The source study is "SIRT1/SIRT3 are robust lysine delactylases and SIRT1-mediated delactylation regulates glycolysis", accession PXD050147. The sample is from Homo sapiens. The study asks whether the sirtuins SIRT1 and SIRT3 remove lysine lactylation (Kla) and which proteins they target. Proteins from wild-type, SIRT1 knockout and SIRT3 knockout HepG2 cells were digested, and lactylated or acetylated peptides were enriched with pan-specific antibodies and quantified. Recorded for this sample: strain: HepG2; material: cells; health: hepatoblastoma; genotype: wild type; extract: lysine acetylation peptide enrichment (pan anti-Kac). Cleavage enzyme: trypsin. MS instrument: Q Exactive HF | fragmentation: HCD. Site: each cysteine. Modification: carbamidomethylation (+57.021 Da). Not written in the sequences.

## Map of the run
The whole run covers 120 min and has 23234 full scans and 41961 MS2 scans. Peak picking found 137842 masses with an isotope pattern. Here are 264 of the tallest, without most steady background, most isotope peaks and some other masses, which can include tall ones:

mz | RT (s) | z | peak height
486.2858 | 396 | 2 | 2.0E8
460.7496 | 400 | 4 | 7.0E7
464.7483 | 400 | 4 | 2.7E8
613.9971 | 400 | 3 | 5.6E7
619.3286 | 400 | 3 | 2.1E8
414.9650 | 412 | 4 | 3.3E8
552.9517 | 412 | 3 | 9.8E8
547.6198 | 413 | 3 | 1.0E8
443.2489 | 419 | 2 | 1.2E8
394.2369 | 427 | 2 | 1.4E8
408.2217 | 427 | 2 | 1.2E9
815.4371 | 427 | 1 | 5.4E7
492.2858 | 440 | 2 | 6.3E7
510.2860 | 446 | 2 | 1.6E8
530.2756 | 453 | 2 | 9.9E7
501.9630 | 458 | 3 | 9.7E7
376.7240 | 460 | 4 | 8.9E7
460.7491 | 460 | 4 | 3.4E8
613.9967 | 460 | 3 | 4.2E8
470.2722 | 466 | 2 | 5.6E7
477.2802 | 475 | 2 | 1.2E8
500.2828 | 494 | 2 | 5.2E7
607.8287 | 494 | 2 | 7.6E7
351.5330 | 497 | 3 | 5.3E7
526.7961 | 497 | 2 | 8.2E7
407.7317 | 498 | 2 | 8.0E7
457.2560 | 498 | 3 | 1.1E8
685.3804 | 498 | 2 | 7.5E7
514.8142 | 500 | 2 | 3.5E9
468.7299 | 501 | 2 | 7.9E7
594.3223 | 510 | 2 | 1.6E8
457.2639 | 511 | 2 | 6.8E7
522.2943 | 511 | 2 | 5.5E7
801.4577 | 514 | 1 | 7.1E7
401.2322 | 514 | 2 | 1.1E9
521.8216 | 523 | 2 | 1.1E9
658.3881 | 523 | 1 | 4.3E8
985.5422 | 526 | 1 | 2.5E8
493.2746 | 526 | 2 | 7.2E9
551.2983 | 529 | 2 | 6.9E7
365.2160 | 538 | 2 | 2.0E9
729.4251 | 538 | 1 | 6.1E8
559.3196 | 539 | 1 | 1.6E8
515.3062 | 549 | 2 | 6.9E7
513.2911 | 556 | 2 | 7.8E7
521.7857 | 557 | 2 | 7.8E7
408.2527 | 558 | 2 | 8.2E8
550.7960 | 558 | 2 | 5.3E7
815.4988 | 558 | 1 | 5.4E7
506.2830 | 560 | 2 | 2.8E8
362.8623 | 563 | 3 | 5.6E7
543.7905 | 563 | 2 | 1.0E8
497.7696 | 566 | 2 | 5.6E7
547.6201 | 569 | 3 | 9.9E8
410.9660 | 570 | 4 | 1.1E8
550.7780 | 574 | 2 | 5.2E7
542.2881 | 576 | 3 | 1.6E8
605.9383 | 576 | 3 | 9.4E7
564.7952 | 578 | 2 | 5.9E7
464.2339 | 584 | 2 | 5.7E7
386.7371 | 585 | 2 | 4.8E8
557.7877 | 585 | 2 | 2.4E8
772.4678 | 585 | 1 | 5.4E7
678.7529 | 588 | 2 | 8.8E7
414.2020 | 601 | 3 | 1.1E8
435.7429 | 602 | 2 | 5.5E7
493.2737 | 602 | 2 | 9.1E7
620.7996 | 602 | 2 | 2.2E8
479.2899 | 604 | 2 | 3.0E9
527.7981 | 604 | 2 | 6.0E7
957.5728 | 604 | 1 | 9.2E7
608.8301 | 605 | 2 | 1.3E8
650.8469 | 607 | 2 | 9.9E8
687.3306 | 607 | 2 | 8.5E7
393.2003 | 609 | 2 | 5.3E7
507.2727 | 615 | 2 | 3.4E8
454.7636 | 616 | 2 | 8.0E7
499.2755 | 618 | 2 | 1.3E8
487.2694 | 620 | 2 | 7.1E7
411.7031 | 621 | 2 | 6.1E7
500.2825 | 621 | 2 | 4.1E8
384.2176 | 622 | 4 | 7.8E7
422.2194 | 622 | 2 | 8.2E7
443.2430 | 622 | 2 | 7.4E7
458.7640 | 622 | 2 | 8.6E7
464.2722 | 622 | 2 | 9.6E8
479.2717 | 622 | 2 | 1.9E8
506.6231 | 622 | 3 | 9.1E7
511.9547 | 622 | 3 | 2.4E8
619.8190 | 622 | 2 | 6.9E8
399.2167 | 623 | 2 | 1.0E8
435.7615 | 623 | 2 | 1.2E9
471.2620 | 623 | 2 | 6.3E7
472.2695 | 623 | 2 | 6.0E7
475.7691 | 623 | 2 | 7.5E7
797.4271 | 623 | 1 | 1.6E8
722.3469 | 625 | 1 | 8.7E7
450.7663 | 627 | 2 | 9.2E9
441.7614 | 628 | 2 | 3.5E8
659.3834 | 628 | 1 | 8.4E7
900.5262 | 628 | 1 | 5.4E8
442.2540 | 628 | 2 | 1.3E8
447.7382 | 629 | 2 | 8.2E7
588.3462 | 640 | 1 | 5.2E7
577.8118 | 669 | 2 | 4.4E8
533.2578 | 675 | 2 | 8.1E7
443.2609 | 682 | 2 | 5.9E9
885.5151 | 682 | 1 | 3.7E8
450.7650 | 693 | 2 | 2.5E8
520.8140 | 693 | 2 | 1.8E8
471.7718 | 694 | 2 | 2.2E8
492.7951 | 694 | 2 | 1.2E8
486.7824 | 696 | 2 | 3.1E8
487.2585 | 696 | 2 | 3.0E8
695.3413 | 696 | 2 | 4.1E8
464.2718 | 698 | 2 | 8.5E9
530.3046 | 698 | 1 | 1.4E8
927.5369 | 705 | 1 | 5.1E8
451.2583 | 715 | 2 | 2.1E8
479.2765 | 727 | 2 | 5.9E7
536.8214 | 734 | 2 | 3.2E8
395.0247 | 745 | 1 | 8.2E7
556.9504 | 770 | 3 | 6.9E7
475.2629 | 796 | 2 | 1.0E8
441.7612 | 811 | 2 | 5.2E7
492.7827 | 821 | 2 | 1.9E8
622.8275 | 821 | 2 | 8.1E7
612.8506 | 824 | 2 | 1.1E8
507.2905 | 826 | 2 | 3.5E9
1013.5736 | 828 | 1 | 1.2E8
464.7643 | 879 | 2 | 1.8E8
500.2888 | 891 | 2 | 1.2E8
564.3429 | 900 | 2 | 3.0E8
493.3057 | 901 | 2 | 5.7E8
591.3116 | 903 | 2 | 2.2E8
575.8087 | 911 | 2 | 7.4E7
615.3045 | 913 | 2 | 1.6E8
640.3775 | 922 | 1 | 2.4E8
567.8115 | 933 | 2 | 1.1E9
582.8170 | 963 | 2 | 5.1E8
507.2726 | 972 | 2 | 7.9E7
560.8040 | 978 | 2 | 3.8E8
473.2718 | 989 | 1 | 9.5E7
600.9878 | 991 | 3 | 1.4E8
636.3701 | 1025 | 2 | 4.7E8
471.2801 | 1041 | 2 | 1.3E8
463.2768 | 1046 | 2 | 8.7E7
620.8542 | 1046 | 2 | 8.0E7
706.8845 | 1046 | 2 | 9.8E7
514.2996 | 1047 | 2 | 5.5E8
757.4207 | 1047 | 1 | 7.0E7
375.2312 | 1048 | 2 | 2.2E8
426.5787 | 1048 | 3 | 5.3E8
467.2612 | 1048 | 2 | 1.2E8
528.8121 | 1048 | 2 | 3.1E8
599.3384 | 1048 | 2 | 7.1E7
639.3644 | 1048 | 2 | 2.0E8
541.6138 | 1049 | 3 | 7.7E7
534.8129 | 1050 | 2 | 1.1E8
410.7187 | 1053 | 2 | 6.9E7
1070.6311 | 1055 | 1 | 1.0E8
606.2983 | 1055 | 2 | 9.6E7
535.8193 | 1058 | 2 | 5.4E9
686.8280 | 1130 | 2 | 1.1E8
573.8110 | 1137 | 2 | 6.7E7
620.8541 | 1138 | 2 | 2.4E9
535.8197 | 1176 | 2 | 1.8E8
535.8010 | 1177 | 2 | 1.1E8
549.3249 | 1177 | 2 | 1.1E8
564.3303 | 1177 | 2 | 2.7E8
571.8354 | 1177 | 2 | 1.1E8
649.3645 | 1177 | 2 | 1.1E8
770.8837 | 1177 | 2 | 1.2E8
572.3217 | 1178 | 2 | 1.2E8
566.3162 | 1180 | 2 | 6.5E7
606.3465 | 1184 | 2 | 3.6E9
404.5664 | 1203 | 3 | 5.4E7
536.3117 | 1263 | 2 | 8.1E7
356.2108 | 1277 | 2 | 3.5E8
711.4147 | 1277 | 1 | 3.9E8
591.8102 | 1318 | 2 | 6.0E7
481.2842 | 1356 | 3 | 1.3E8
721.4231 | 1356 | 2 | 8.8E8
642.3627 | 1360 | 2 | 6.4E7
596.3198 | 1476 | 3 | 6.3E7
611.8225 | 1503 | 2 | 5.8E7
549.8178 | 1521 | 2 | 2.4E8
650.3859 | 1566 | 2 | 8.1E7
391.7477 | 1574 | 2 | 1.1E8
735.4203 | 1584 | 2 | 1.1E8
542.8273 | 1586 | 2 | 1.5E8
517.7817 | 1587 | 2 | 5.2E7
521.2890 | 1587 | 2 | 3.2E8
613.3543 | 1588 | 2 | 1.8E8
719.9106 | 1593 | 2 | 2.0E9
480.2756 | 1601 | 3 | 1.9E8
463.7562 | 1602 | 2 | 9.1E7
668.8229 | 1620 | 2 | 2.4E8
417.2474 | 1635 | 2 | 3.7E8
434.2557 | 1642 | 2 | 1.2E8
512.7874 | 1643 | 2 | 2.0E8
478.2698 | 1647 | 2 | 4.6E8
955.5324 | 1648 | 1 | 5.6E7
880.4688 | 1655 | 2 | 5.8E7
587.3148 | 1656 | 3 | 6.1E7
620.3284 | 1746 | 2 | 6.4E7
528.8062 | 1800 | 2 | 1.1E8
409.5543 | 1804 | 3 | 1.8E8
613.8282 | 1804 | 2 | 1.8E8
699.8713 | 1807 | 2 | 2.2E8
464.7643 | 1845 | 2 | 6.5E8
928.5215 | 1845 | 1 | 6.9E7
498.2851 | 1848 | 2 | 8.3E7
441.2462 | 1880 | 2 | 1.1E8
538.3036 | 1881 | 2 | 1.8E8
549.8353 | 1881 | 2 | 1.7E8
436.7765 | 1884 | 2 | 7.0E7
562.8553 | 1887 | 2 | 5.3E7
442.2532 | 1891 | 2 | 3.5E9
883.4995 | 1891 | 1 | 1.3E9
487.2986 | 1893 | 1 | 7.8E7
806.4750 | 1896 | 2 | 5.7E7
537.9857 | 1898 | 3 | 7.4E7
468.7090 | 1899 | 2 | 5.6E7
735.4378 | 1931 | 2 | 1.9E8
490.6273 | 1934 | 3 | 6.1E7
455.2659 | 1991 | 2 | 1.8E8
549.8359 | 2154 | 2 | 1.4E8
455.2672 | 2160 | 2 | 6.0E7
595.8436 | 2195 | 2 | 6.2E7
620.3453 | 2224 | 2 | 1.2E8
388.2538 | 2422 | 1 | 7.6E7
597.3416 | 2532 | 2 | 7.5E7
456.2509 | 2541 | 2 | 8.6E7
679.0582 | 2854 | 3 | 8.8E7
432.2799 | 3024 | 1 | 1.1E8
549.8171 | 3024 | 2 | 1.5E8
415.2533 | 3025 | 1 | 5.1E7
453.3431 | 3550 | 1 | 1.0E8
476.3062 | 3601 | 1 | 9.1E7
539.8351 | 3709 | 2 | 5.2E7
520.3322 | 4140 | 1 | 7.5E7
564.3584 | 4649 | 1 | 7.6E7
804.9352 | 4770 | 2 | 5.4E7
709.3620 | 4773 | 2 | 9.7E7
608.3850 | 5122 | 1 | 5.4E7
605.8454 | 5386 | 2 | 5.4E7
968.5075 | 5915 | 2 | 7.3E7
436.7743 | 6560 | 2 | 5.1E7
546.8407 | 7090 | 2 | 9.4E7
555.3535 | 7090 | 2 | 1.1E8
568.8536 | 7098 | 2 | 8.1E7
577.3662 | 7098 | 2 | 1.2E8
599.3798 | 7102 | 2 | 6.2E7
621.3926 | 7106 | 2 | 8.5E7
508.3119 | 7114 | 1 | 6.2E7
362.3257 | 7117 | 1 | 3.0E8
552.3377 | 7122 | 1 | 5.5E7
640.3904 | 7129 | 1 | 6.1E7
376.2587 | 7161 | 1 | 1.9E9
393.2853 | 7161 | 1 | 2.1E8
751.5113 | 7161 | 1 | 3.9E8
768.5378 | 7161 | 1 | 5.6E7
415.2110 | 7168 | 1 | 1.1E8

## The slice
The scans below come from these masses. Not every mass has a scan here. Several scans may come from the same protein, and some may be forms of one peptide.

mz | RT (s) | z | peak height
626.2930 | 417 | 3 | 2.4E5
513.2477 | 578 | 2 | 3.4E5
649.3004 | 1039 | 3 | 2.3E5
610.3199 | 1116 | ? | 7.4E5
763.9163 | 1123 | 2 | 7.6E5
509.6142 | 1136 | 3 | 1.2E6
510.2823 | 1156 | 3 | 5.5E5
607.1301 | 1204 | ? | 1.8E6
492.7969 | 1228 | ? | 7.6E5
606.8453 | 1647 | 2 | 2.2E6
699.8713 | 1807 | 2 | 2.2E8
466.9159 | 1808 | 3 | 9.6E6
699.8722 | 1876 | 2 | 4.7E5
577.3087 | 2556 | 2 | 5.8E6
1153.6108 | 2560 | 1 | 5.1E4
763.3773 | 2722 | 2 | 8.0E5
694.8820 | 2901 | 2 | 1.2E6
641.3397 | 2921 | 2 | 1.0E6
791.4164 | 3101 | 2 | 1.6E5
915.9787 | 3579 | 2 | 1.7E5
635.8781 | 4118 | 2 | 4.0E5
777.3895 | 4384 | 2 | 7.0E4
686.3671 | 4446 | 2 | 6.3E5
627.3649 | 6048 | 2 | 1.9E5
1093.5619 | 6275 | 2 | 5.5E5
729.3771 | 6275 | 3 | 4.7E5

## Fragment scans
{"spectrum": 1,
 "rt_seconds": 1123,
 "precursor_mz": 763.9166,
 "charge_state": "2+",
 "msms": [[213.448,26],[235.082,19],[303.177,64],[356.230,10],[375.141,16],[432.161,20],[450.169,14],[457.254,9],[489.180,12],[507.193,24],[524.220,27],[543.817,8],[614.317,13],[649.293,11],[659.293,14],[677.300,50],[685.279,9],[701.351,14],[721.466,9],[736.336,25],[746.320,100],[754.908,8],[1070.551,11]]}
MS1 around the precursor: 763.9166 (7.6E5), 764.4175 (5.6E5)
Marked peaks:
* 303.177 = y2 +QR
* 614.317 = y5 +PVD
* 701.351 = y6 +S
* 1070.551 = y10
* 356.230 = b3 +K(+42.01)GK
* 457.254 = b9^2+
* 754.908 = prec-H2O^2+
Candidates:
1. K(+42.01)GKTAQGLSPVDQR	more likely than not
2. KGK(+42.01)TAQGLSPVDQR	less likely
Too few site-determining ions to place the modification firmly.
Protein: E3 ubiquitin-protein ligase TRIM33 (TRIM33, Q9UPN9)

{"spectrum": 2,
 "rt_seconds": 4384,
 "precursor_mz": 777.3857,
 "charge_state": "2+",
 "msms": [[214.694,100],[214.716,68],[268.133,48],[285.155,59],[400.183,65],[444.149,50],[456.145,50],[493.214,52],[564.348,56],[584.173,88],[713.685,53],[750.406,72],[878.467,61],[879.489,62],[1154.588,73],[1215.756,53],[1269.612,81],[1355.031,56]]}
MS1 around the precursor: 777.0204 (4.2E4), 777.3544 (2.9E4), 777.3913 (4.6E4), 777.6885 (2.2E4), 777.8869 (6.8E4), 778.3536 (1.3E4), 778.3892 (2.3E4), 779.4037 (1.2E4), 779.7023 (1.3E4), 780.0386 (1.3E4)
Marked peaks:
* 564.348 = y4
* 750.406 = y6 +GE
* 878.467 = y7 +Q
* 1154.588 = y9 +FE
* 1269.612 = y10 +D
* 285.155 = b2 +K(+42.01)N
* 400.183 = b3 +D
* 268.133 = b2-NH3
Candidates:
1. K(+42.01)NDFEQGELYLR	highly likely
Protein: Serine beta-lactamase-like protein LACTB, mitochondrial (LACTB, P83111)

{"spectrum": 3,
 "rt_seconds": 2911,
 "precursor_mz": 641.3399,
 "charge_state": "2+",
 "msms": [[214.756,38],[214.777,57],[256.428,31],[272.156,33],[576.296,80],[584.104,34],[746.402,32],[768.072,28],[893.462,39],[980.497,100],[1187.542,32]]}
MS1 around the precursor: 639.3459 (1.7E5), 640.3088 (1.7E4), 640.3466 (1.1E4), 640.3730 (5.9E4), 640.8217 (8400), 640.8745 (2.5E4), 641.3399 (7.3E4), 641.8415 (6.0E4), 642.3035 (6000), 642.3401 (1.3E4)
Marked peaks:
* 576.296 = y5
* 746.402 = y6 +K(+42.01)
* 893.462 = y7 +F
* 980.497 = y8 +S
Candidates:
1. TSLSFK(+42.01)SDQVK	highly likely
Protein: E3 ubiquitin-protein ligase TRIM33 (TRIM33, Q9UPN9)

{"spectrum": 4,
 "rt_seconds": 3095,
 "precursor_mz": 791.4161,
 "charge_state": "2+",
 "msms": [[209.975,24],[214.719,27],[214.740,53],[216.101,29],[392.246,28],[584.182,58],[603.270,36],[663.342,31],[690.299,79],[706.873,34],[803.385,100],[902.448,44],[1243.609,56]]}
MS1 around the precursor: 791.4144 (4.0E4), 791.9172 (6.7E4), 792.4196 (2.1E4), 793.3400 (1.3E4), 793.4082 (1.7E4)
Marked peaks:
* 603.270 = y5
* 690.299 = y6 +S
* 803.385 = y7 +I
* 902.448 = y8 +V
* 1243.609 = y11 +GNK(+42.01)
* 663.342 = b7-NH3
Candidates:
1. LGPAGNK(+42.01)VISPSEDR	highly likely
Protein: Protein kinase C alpha type (PRKCA, P17252)

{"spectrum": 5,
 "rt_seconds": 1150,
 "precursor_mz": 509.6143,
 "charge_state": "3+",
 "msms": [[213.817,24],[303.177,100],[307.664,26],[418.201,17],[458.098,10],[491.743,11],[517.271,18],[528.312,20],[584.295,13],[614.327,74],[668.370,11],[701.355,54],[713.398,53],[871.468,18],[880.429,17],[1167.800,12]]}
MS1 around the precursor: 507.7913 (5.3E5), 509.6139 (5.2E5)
Marked peaks:
* 303.177 = y2 +QR
* 418.201 = y3 +D
* 517.271 = y4 +V
* 614.327 = y5 +P
* 307.664 = y5^2+
* 701.355 = y6 +S
* 871.468 = y8 +GL
* 528.312 = b5
* 713.398 = b7 +QG
* 491.743 = y9-NH3^2+
Candidates:
1. KGK(+42.01)TAQGLSPVDQR	more likely than not
2. K(+42.01)GKTAQGLSPVDQR	less likely
Too few site-determining ions to place the modification firmly.
Protein: E3 ubiquitin-protein ligase TRIM33 (TRIM33, Q9UPN9)

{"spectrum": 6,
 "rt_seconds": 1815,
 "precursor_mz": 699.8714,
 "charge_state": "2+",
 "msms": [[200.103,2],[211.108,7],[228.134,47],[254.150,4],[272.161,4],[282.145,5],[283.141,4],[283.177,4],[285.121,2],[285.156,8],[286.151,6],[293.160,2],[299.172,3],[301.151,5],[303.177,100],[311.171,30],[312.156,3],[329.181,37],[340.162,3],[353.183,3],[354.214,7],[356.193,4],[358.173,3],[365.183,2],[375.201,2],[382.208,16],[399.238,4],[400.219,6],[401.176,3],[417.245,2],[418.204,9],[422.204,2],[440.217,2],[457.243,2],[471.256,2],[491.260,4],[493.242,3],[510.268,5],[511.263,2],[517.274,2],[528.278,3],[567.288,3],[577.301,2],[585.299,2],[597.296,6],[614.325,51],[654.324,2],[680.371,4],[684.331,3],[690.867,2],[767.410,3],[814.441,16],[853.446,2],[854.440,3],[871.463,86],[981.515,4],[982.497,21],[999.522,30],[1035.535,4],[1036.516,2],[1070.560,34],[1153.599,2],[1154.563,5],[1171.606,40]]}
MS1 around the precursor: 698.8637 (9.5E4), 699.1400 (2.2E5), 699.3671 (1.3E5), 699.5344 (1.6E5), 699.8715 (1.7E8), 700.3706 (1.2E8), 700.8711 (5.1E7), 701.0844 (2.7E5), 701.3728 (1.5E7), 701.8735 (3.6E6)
Marked peaks:
* 303.177 = y2 +QR
* 418.204 = y3 +D
* 517.274 = y4 +V
* 614.325 = y5 +P
* 814.441 = y7 +LS
* 871.463 = y8 +G
* 999.522 = y9 +Q
* 1070.560 = y10 +A
* 1171.606 = y11 +T
* 228.134 = b2 +GK(+42.01)
* 329.181 = b3 +T
* 400.219 = b4 +A
* 528.278 = b5 +Q
* 585.299 = b6 +G
* 286.151 = y2-NH3
* 401.176 = y3-NH3
* 597.296 = y5-NH3
* 684.331 = y6-NH3
* 853.446 = y8-H2O
* 854.440 = y8-NH3
* 981.515 = y9-H2O
* 982.497 = y9-NH3
* 491.260 = y9-H2O^2+
* 1153.599 = y11-H2O
* 577.301 = y11-H2O^2+
* 211.108 = b2-NH3
* 311.171 = b3-H2O
* 312.156 = b3-NH3
* 382.208 = b4-H2O
* 510.268 = b5-H2O
* 567.288 = b6-H2O
* 680.371 = b7-H2O
* 767.410 = b8-H2O
* 690.867 = prec-H2O^2+
* 200.103 = int AQ
* 254.150 = int K(+42.01)T-H2O
* 272.161 = int K(+42.01)T
* 283.141 = int TAQ-H2O
* 299.172 = int QGL
* 301.151 = int TAQ
* 358.173 = int TAQG
* 440.217 = int PVDQ
* 471.256 = int K(+42.01)TAQ
Candidates:
1. GK(+42.01)TAQGLSPVDQR	almost certain
Protein: E3 ubiquitin-protein ligase TRIM33 (TRIM33, Q9UPN9)

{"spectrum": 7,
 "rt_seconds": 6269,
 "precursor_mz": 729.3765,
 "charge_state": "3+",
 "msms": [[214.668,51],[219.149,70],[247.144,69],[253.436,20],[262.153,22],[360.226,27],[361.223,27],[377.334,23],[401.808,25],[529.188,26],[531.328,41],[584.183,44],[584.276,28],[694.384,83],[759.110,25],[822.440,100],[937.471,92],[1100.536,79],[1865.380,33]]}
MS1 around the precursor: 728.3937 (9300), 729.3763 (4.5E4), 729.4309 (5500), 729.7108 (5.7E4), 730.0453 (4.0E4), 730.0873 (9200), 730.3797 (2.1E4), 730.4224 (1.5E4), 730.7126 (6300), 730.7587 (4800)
Marked peaks:
* 262.153 = y2 +SR
* 361.223 = y3 +V
* 531.328 = y4 +K(+42.01)
* 694.384 = y5 +Y
* 822.440 = y7 +GA
* 937.471 = y8 +D
* 1100.536 = y9 +Y
* 247.144 = b2 +VF
* 360.226 = b3 +L
* 219.149 = a2
Candidates:
1. VFLLGEEVAQYDGAYK(+42.01)VSR	almost certain
Protein: Pyruvate dehydrogenase E1 component subunit beta, mitochondrial (PDHB, P11177)

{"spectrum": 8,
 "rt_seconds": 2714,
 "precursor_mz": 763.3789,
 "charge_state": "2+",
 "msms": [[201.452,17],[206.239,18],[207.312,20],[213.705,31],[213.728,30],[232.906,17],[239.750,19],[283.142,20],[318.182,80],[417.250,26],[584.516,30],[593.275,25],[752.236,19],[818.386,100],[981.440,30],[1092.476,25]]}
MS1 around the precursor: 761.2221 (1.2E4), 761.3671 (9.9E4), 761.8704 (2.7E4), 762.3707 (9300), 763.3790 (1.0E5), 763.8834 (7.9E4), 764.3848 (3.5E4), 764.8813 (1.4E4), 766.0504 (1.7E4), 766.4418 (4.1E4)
Marked peaks:
* 593.275 = y5
* 818.386 = y7 +PQ
* 981.440 = y8 +Y
* 318.182 = b2 +FK(+42.01)
* 417.250 = b3 +V
* 1092.476 = y9-NH3
Candidates:
1. FK(+42.01)VQYPQSQACK	highly likely
Protein: Cytoplasmic dynein 1 heavy chain 1 (DYNC1H1, Q14204)

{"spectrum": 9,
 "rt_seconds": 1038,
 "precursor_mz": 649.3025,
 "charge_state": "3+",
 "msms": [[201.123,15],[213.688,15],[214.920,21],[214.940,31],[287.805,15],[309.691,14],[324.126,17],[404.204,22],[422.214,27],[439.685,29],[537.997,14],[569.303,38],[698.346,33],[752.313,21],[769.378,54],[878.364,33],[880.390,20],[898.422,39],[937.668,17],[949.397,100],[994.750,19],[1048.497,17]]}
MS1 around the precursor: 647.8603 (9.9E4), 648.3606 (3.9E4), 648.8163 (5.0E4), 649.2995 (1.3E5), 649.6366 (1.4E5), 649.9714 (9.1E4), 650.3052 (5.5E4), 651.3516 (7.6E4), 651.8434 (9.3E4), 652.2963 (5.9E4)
Marked peaks:
* 569.303 = y5
* 698.346 = y6 +E
* 769.378 = y7 +A
* 898.422 = y8 +E
* 422.214 = b3 +NK(+42.01)H
* 878.364 = b7
* 439.685 = b7^2+
* 949.397 = b8 +A
* 404.204 = b3-H2O
Candidates:
1. NK(+42.01)HPDEDAVEAEGHEVK	more likely than not
2. (+42.01)-NKHPDEDAVEAEGHEVK	less likely
Too few site-determining ions to place the modification firmly.
Protein: Serine/threonine-protein phosphatase 4 regulatory subunit 2 (PPP4R2, Q9NY27)

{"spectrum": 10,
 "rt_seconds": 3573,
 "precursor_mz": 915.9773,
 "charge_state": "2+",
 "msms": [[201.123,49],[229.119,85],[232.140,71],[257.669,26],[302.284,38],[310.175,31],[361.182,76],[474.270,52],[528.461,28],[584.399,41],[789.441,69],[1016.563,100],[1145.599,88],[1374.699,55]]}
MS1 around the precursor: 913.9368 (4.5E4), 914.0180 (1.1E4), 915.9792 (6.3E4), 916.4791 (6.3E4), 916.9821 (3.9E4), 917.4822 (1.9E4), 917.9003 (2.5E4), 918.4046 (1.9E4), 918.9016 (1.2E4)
Marked peaks:
* 232.140 = y2 +GR
* 361.182 = y3 +E
* 474.270 = y4 +I
* 789.441 = y7 +TTI
* 1016.563 = y9 +GK(+42.01)
* 1145.599 = y10 +E
* 1374.699 = y12 +TQ
* 229.119 = b2 +EV
* 310.175 = b3-H2O
* 201.123 = a2
Candidates:
1. EVVETQEGK(+42.01)TTIIEGR	almost certain
Protein: Large ribosomal subunit protein mL66 (MRPS18A, Q9NVS2)

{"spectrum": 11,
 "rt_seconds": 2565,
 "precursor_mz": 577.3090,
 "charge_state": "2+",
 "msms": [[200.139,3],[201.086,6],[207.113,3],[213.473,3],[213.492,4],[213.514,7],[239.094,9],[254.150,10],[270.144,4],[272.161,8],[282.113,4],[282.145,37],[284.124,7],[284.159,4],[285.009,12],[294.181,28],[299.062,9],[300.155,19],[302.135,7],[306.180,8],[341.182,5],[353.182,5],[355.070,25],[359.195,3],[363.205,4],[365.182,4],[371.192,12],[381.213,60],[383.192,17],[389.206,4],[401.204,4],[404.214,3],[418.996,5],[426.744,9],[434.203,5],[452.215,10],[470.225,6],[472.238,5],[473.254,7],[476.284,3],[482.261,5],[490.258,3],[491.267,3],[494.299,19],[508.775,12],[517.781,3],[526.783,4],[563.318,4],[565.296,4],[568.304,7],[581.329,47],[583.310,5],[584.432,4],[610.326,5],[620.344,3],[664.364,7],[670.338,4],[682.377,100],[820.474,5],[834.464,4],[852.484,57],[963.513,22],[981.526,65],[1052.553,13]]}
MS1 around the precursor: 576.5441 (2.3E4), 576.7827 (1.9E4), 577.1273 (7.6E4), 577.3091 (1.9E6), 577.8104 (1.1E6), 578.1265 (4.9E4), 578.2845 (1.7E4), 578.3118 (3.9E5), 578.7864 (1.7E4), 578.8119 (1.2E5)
Marked peaks:
* 294.181 = y2 +FK
* 381.213 = y3 +S
* 494.299 = y4 +L
* 581.329 = y5 +S
* 682.377 = y6 +T
* 852.484 = y7 +K(+42.01)
* 426.744 = y7^2+
* 981.526 = y8 +E
* 491.267 = y8^2+
* 1052.553 = y9 +A
* 526.783 = y9^2+
* 302.135 = b3 +TAE
* 472.238 = b4 +K(+42.01)
* 363.205 = y3-H2O
* 476.284 = y4-H2O
* 563.318 = y5-H2O
* 664.364 = y6-H2O
* 834.464 = y7-H2O
* 963.513 = y8-H2O
* 482.261 = y8-H2O^2+
* 517.781 = y9-H2O^2+
* 284.124 = b3-H2O
* 568.304 = prec-H2O^2+
* 201.086 = int AE
* 254.150 = int K(+42.01)T-H2O
* 272.161 = int K(+42.01)T
* 282.145 = int EK(+42.01)-H2O
* 300.155 = int EK(+42.01)
* 341.182 = int K(+42.01)TS-H2O
* 353.182 = int AEK(+42.01)-H2O
* 359.195 = int K(+42.01)TS
* 371.192 = int AEK(+42.01)
* 383.192 = int EK(+42.01)T-H2O
* 389.206 = int TSLS
* 401.204 = int EK(+42.01)T
Candidates:
1. TAEK(+42.01)TSLSFK	almost certain
Protein: E3 ubiquitin-protein ligase TRIM33 (TRIM33, Q9UPN9)

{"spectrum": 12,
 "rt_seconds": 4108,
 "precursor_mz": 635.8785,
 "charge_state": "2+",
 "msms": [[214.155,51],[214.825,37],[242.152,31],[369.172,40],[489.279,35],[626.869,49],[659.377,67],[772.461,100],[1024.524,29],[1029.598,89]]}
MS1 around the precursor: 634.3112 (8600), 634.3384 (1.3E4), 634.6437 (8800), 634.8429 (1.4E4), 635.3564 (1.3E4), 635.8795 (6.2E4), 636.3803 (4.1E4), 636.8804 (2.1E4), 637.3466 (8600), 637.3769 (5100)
Marked peaks:
* 489.279 = y4
* 659.377 = y5 +K(+42.01)
* 772.461 = y6 +L
* 1029.598 = y9 +GSI
* 242.152 = b2 +QL
* 369.172 = b4-NH3
* 214.155 = a2
* 626.869 = prec-H2O^2+
Candidates:
1. QLGSILK(+42.01)TNVR	highly likely
Protein: Exportin-1 (XPO1, O14980)

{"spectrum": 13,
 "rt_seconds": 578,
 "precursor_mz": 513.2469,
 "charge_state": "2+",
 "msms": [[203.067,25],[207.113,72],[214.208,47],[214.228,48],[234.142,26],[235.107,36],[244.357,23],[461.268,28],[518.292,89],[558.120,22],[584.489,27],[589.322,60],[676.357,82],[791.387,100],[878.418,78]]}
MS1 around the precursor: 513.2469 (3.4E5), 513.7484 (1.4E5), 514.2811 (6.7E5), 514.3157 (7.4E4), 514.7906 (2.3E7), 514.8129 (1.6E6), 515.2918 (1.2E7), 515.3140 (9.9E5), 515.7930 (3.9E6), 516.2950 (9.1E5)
Marked peaks:
* 234.142 = y2 +SK
* 461.268 = y4 +GK(+42.01)
* 518.292 = y5 +G
* 589.322 = y6 +A
* 676.357 = y7 +S
* 791.387 = y8 +D
* 878.418 = y9 +S
* 235.107 = b2 +FS
* 207.113 = a2
Candidates:
1. FSDSAGGK(+42.01)SK	almost certain
Protein: Trinucleotide repeat-containing gene 18 protein (TNRC18, O15417)

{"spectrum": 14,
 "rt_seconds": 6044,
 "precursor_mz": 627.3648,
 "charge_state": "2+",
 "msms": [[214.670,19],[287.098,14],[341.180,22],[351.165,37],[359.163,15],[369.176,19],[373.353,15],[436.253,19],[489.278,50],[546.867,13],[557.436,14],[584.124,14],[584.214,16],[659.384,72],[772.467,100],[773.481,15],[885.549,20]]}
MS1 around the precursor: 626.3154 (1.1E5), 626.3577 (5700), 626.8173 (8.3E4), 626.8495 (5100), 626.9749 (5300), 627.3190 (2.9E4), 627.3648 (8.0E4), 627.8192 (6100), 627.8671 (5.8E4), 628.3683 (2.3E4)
Compared with scan 12, this peptide measures about 17.03 Da lighter. Shared peaks include scan 12's y4, y5 and y6.
Marked peaks:
* 489.278 = y4
* 659.384 = y5 +K(+42.01)
* 772.467 = y6 +L
* 885.549 = y7 +I
* 369.176 = b4
* 351.165 = b4-H2O
* 341.180 = a4
Candidates:
1. (-17.03)-QLGSILK(+42.01)TNVR	highly likely
Protein: Exportin-1 (XPO1, O14980)

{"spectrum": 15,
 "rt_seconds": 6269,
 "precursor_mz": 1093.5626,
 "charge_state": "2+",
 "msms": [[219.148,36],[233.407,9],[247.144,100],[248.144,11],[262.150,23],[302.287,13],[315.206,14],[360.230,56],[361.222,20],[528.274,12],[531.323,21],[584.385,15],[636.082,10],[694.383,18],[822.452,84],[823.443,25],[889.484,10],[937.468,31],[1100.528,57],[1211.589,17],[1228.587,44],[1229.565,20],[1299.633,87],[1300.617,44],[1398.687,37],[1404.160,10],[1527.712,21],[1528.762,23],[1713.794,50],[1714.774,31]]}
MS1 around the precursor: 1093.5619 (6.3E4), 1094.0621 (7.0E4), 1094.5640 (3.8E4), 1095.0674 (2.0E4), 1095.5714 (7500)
Same neutral mass as scan 7, in a different charge state and at about the same time. Shared peaks include scan 7's b3, y2, y3, y4, y5, y7, y8 and y9.
Marked peaks:
* 262.150 = y2 +SR
* 361.222 = y3 +V
* 531.323 = y4 +K(+42.01)
* 694.383 = y5 +Y
* 822.452 = y7 +GA
* 937.468 = y8 +D
* 1100.528 = y9 +Y
* 1228.587 = y10 +Q
* 1299.633 = y11 +A
* 1398.687 = y12 +V
* 1713.794 = y15 +GEE
* 247.144 = b2 +VF
* 360.230 = b3 +L
* 1211.589 = y10-NH3
* 219.148 = a2
Candidates:
1. VFLLGEEVAQYDGAYK(+42.01)VSR	almost certain
Protein: Pyruvate dehydrogenase E1 component subunit beta, mitochondrial (PDHB, P11177)

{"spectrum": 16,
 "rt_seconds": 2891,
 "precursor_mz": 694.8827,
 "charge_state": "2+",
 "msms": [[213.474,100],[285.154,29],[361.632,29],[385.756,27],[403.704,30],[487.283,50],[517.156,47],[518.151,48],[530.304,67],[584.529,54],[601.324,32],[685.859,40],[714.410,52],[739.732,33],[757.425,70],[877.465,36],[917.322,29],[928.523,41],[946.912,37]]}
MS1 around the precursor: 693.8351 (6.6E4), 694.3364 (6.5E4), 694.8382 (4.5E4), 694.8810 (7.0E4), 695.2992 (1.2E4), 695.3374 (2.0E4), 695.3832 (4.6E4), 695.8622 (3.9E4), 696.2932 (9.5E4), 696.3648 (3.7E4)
Marked peaks:
* 487.283 = y5
* 601.324 = y6 +N
* 714.410 = y7 +I
* 877.465 = y8 +Y
* 285.154 = b3 +QGV
* 685.859 = prec-H2O^2+
Candidates:
1. QGVGK(+42.01)YINPAATK	highly likely
Protein: RING-type E3 ubiquitin-protein ligase PPIL2 (PPIL2, Q13356)

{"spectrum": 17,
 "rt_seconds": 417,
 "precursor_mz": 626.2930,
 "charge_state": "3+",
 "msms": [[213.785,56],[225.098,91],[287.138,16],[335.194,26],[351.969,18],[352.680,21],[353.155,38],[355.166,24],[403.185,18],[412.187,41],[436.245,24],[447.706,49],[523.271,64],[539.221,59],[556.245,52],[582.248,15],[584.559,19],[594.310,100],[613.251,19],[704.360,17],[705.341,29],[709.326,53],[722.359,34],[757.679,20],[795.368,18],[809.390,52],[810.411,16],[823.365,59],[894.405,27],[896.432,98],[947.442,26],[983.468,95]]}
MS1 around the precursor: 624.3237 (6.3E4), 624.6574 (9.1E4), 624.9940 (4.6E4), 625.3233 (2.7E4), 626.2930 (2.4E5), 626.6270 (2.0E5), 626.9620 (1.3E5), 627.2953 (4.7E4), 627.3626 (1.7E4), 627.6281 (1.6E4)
Marked peaks:
* 335.194 = y3 +STK
* 436.245 = y4 +T
* 523.271 = y5 +S
* 594.310 = y6 +A
* 722.359 = y7 +Q
* 809.390 = y8 +S
* 896.432 = y9 +S
* 983.468 = y10 +S
* 225.098 = b2 +SH
* 353.155 = b3 +Q
* 539.221 = b5 +GE
* 709.326 = b6 +K(+42.01)
* 355.166 = b6^2+
* 823.365 = b7 +N
* 412.187 = b7^2+
* 894.405 = b8 +A
* 447.706 = b8^2+
* 704.360 = y7-H2O
* 705.341 = y7-NH3
* 352.680 = y7-H2O^2+
* 403.185 = b7-H2O^2+
* 795.368 = a7
Candidates:
1. SHQGEK(+42.01)NASSSQASTSTK	almost certain
Protein: Melanoma-associated antigen B2 (MAGEB2, O15479)

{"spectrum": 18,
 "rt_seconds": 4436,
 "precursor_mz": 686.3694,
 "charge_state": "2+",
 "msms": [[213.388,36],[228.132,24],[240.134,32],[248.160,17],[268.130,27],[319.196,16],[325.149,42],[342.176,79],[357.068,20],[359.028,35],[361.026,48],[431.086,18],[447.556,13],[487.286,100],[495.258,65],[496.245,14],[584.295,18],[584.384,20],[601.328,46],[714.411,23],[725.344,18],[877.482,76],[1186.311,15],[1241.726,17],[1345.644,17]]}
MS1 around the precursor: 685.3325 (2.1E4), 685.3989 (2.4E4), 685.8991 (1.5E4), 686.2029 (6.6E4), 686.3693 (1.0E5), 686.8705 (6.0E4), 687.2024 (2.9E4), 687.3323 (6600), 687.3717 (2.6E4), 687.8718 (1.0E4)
Relative to scan 16, this peptide measures about 17.03 Da lighter. The peaks in common include scan 16's y5, y6, y7 and y8. Moved by the same mass: scan 16's b3 to 268.130.
Marked peaks:
* 248.160 = y2 +TK
* 319.196 = y3 +A
* 487.286 = y5 +PA
* 601.328 = y6 +N
* 714.411 = y7 +I
* 877.482 = y8 +Y
* 268.130 = b3 +(-17.03)-QGV
* 325.149 = b4 +G
* 495.258 = b5 +K(+42.01)
* 584.295 = y6-NH3
* 240.134 = a3
* 228.132 = int GK(+42.01)
Candidates:
1. (-17.03)-QGVGK(+42.01)YINPAATK	almost certain
Protein: RING-type E3 ubiquitin-protein ligase PPIL2 (PPIL2, Q13356)

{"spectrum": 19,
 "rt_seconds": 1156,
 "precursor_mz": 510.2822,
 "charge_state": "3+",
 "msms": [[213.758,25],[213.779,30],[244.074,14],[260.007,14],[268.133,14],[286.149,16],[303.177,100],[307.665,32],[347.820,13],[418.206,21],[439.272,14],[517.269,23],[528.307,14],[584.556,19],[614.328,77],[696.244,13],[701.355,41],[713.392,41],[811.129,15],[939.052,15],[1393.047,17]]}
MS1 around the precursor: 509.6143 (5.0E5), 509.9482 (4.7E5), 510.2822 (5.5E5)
Marked peaks:
* 303.177 = y2 +QR
* 418.206 = y3 +D
* 517.269 = y4 +V
* 614.328 = y5 +P
* 307.665 = y5^2+
* 701.355 = y6 +S
* 528.307 = b5
* 713.392 = b7 +QG
* 286.149 = y2-NH3
* 439.272 = b4-H2O
Candidates:
1. KGK(+42.01)TAQGLSPVDQR via the M+2 peak	more likely than not
2. K(+42.01)GKTAQGLSPVDQR via the M+2 peak	less likely
Too few site-determining ions to place the modification firmly.
Protein: E3 ubiquitin-protein ligase TRIM33 (TRIM33, Q9UPN9)

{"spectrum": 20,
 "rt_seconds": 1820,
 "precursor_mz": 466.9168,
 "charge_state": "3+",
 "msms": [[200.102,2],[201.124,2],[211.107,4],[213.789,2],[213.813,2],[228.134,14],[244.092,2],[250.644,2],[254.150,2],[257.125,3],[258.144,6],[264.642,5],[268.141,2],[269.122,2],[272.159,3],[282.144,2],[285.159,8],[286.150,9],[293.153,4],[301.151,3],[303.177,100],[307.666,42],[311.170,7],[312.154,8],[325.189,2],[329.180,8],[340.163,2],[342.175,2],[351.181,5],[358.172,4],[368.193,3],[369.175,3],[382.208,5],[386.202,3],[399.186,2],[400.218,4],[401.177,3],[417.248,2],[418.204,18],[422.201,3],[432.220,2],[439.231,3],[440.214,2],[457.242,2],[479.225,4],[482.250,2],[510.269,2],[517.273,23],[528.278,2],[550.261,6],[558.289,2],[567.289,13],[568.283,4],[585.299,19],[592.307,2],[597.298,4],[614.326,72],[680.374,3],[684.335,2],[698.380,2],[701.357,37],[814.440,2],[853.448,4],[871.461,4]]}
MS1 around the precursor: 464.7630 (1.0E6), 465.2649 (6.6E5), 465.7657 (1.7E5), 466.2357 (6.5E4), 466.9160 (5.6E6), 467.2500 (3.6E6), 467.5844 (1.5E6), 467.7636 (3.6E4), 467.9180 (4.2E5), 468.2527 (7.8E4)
Same neutral mass as scan 6, at another charge and at about the same time. Shared peaks include that scan's b5, b6, y2, y3, y4, y5, y7 and y8.
Marked peaks:
* 303.177 = y2 +QR
* 418.204 = y3 +D
* 517.273 = y4 +V
* 614.326 = y5 +P
* 307.666 = y5^2+
* 701.357 = y6 +S
* 351.181 = y6^2+
* 814.440 = y7 +L
* 871.461 = y8 +G
* 228.134 = b2 +GK(+42.01)
* 329.180 = b3 +T
* 400.218 = b4 +A
* 528.278 = b5 +Q
* 264.642 = b5^2+
* 585.299 = b6 +G
* 293.153 = b6^2+
* 698.380 = b7 +L
* 286.150 = y2-NH3
* 401.177 = y3-NH3
* 597.298 = y5-NH3
* 684.335 = y6-NH3
* 342.175 = y6-H2O^2+
* 853.448 = y8-H2O
* 211.107 = b2-NH3
* 311.170 = b3-H2O
* 312.154 = b3-NH3
* 382.208 = b4-H2O
* 510.269 = b5-H2O
* 567.289 = b6-H2O
* 680.374 = b7-H2O
* 200.102 = int AQ
* 201.124 = int LS
* 244.092 = int DQ
* 254.150 = int K(+42.01)T-H2O
* 257.125 = int AQG
* 258.144 = int GLS
* 272.159 = int K(+42.01)T
* 301.151 = int TAQ
* 358.172 = int TAQG
* 386.202 = int QGLS
* 399.186 = int SPVD
* 440.214 = int PVDQ
Candidates:
1. GK(+42.01)TAQGLSPVDQR	highly likely
2. (+42.01)-GKTAQGLSPVDQR	less likely
Too few site-determining ions to place the modification firmly.
Protein: E3 ubiquitin-protein ligase TRIM33 (TRIM33, Q9UPN9)

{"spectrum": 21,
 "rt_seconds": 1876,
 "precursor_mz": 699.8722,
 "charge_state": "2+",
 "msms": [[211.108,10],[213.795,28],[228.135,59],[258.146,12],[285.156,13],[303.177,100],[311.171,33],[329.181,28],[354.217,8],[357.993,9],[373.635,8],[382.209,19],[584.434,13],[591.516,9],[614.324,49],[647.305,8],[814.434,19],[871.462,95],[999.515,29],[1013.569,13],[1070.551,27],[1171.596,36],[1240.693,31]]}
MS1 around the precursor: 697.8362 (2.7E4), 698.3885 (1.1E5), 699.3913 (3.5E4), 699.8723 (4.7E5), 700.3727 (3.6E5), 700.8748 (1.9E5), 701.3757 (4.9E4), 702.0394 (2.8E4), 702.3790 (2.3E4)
Same neutral mass as scan 20, in a different charge state. Recurring here: scan 20's b2, b3, y2, y5, y7 and y8.
Marked peaks:
* 303.177 = y2 +QR
* 614.324 = y5 +PVD
* 814.434 = y7 +LS
* 871.462 = y8 +G
* 999.515 = y9 +Q
* 1070.551 = y10 +A
* 1171.596 = y11 +T
* 228.135 = b2 +GK(+42.01)
* 329.181 = b3 +T
* 211.108 = b2-NH3
* 311.171 = b3-H2O
* 382.209 = b4-H2O
* 258.146 = int GLS
Candidates:
1. GK(+42.01)TAQGLSPVDQR	highly likely
2. (+42.01)-GKTAQGLSPVDQR	less likely
Too few site-determining ions to place the modification firmly.
Protein: E3 ubiquitin-protein ligase TRIM33 (TRIM33, Q9UPN9)

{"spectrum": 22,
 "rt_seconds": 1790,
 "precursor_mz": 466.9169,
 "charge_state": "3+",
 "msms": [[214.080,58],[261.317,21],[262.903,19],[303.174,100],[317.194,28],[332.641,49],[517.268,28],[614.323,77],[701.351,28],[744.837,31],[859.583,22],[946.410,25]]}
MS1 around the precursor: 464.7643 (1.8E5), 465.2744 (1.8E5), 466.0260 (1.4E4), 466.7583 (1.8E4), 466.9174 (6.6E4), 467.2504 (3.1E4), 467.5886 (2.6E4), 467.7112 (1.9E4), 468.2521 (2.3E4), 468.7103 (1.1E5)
Same precursor as scan 20. Shared peaks include that scan's y2, y4, y5 and y6.
Marked peaks:
* 303.174 = y2 +QR
* 517.268 = y4 +VD
* 614.323 = y5 +P
* 701.351 = y6 +S
Candidates:
1. GK(+42.01)TAQGLSPVDQR	highly likely
2. (+42.01)-GKTAQGLSPVDQR	less likely
Too few site-determining ions to place the modification firmly.
Protein: E3 ubiquitin-protein ligase TRIM33 (TRIM33, Q9UPN9)

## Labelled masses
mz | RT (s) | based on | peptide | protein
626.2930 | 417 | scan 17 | SHQGEK(+42.01)NASSSQASTSTK | MAGEB2
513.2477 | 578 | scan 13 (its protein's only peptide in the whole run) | FSDSAGGK(+42.01)SK | TNRC18 (rests on one peptide)
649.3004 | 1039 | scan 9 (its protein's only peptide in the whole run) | NK(+42.01)HPDEDAVEAEGHEVK (site uncertain) | PPP4R2 (rests on one peptide)
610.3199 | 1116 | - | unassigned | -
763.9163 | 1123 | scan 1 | K(+42.01)GKTAQGLSPVDQR (site uncertain) | TRIM33
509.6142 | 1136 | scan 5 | KGK(+42.01)TAQGLSPVDQR (site uncertain) | TRIM33
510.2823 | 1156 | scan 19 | KGK(+42.01)TAQGLSPVDQR via the M+2 peak (site uncertain) | TRIM33
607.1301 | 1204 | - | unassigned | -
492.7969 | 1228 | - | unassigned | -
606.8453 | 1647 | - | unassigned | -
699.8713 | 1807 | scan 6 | GK(+42.01)TAQGLSPVDQR | TRIM33
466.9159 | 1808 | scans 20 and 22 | GK(+42.01)TAQGLSPVDQR (site uncertain) | TRIM33
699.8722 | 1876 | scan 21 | GK(+42.01)TAQGLSPVDQR (site uncertain) | TRIM33
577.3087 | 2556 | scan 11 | TAEK(+42.01)TSLSFK | TRIM33
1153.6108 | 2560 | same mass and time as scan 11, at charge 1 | TAEK(+42.01)TSLSFK | TRIM33
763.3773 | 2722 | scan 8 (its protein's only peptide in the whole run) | FK(+42.01)VQYPQSQACK | DYNC1H1 (rests on one peptide)
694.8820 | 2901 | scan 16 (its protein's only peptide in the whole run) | QGVGK(+42.01)YINPAATK | PPIL2 (rests on one peptide)
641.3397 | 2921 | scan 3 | TSLSFK(+42.01)SDQVK | TRIM33
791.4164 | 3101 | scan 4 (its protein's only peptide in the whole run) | LGPAGNK(+42.01)VISPSEDR | PRKCA (rests on one peptide)
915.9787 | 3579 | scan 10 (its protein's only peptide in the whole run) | EVVETQEGK(+42.01)TTIIEGR | MRPS18A (rests on one peptide)
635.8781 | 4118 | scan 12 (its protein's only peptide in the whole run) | QLGSILK(+42.01)TNVR | XPO1 (rests on one peptide)
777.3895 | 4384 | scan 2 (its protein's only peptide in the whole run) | K(+42.01)NDFEQGELYLR | LACTB (rests on one peptide)
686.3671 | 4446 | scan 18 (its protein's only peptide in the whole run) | (-17.03)-QGVGK(+42.01)YINPAATK | PPIL2 (rests on one peptide)
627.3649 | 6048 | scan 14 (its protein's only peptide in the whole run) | (-17.03)-QLGSILK(+42.01)TNVR | XPO1 (rests on one peptide)
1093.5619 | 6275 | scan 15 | VFLLGEEVAQYDGAYK(+42.01)VSR | PDHB
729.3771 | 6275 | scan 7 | VFLLGEEVAQYDGAYK(+42.01)VSR | PDHB

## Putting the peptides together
- Scans 1, 3, 5, 6, 11, 19, 20, 21 and 22: 4 peptides of E3 ubiquitin-protein ligase TRIM33 (TRIM33, Q9UPN9). These scans cover residues 760-774 and 951-964 of its 1127 residues.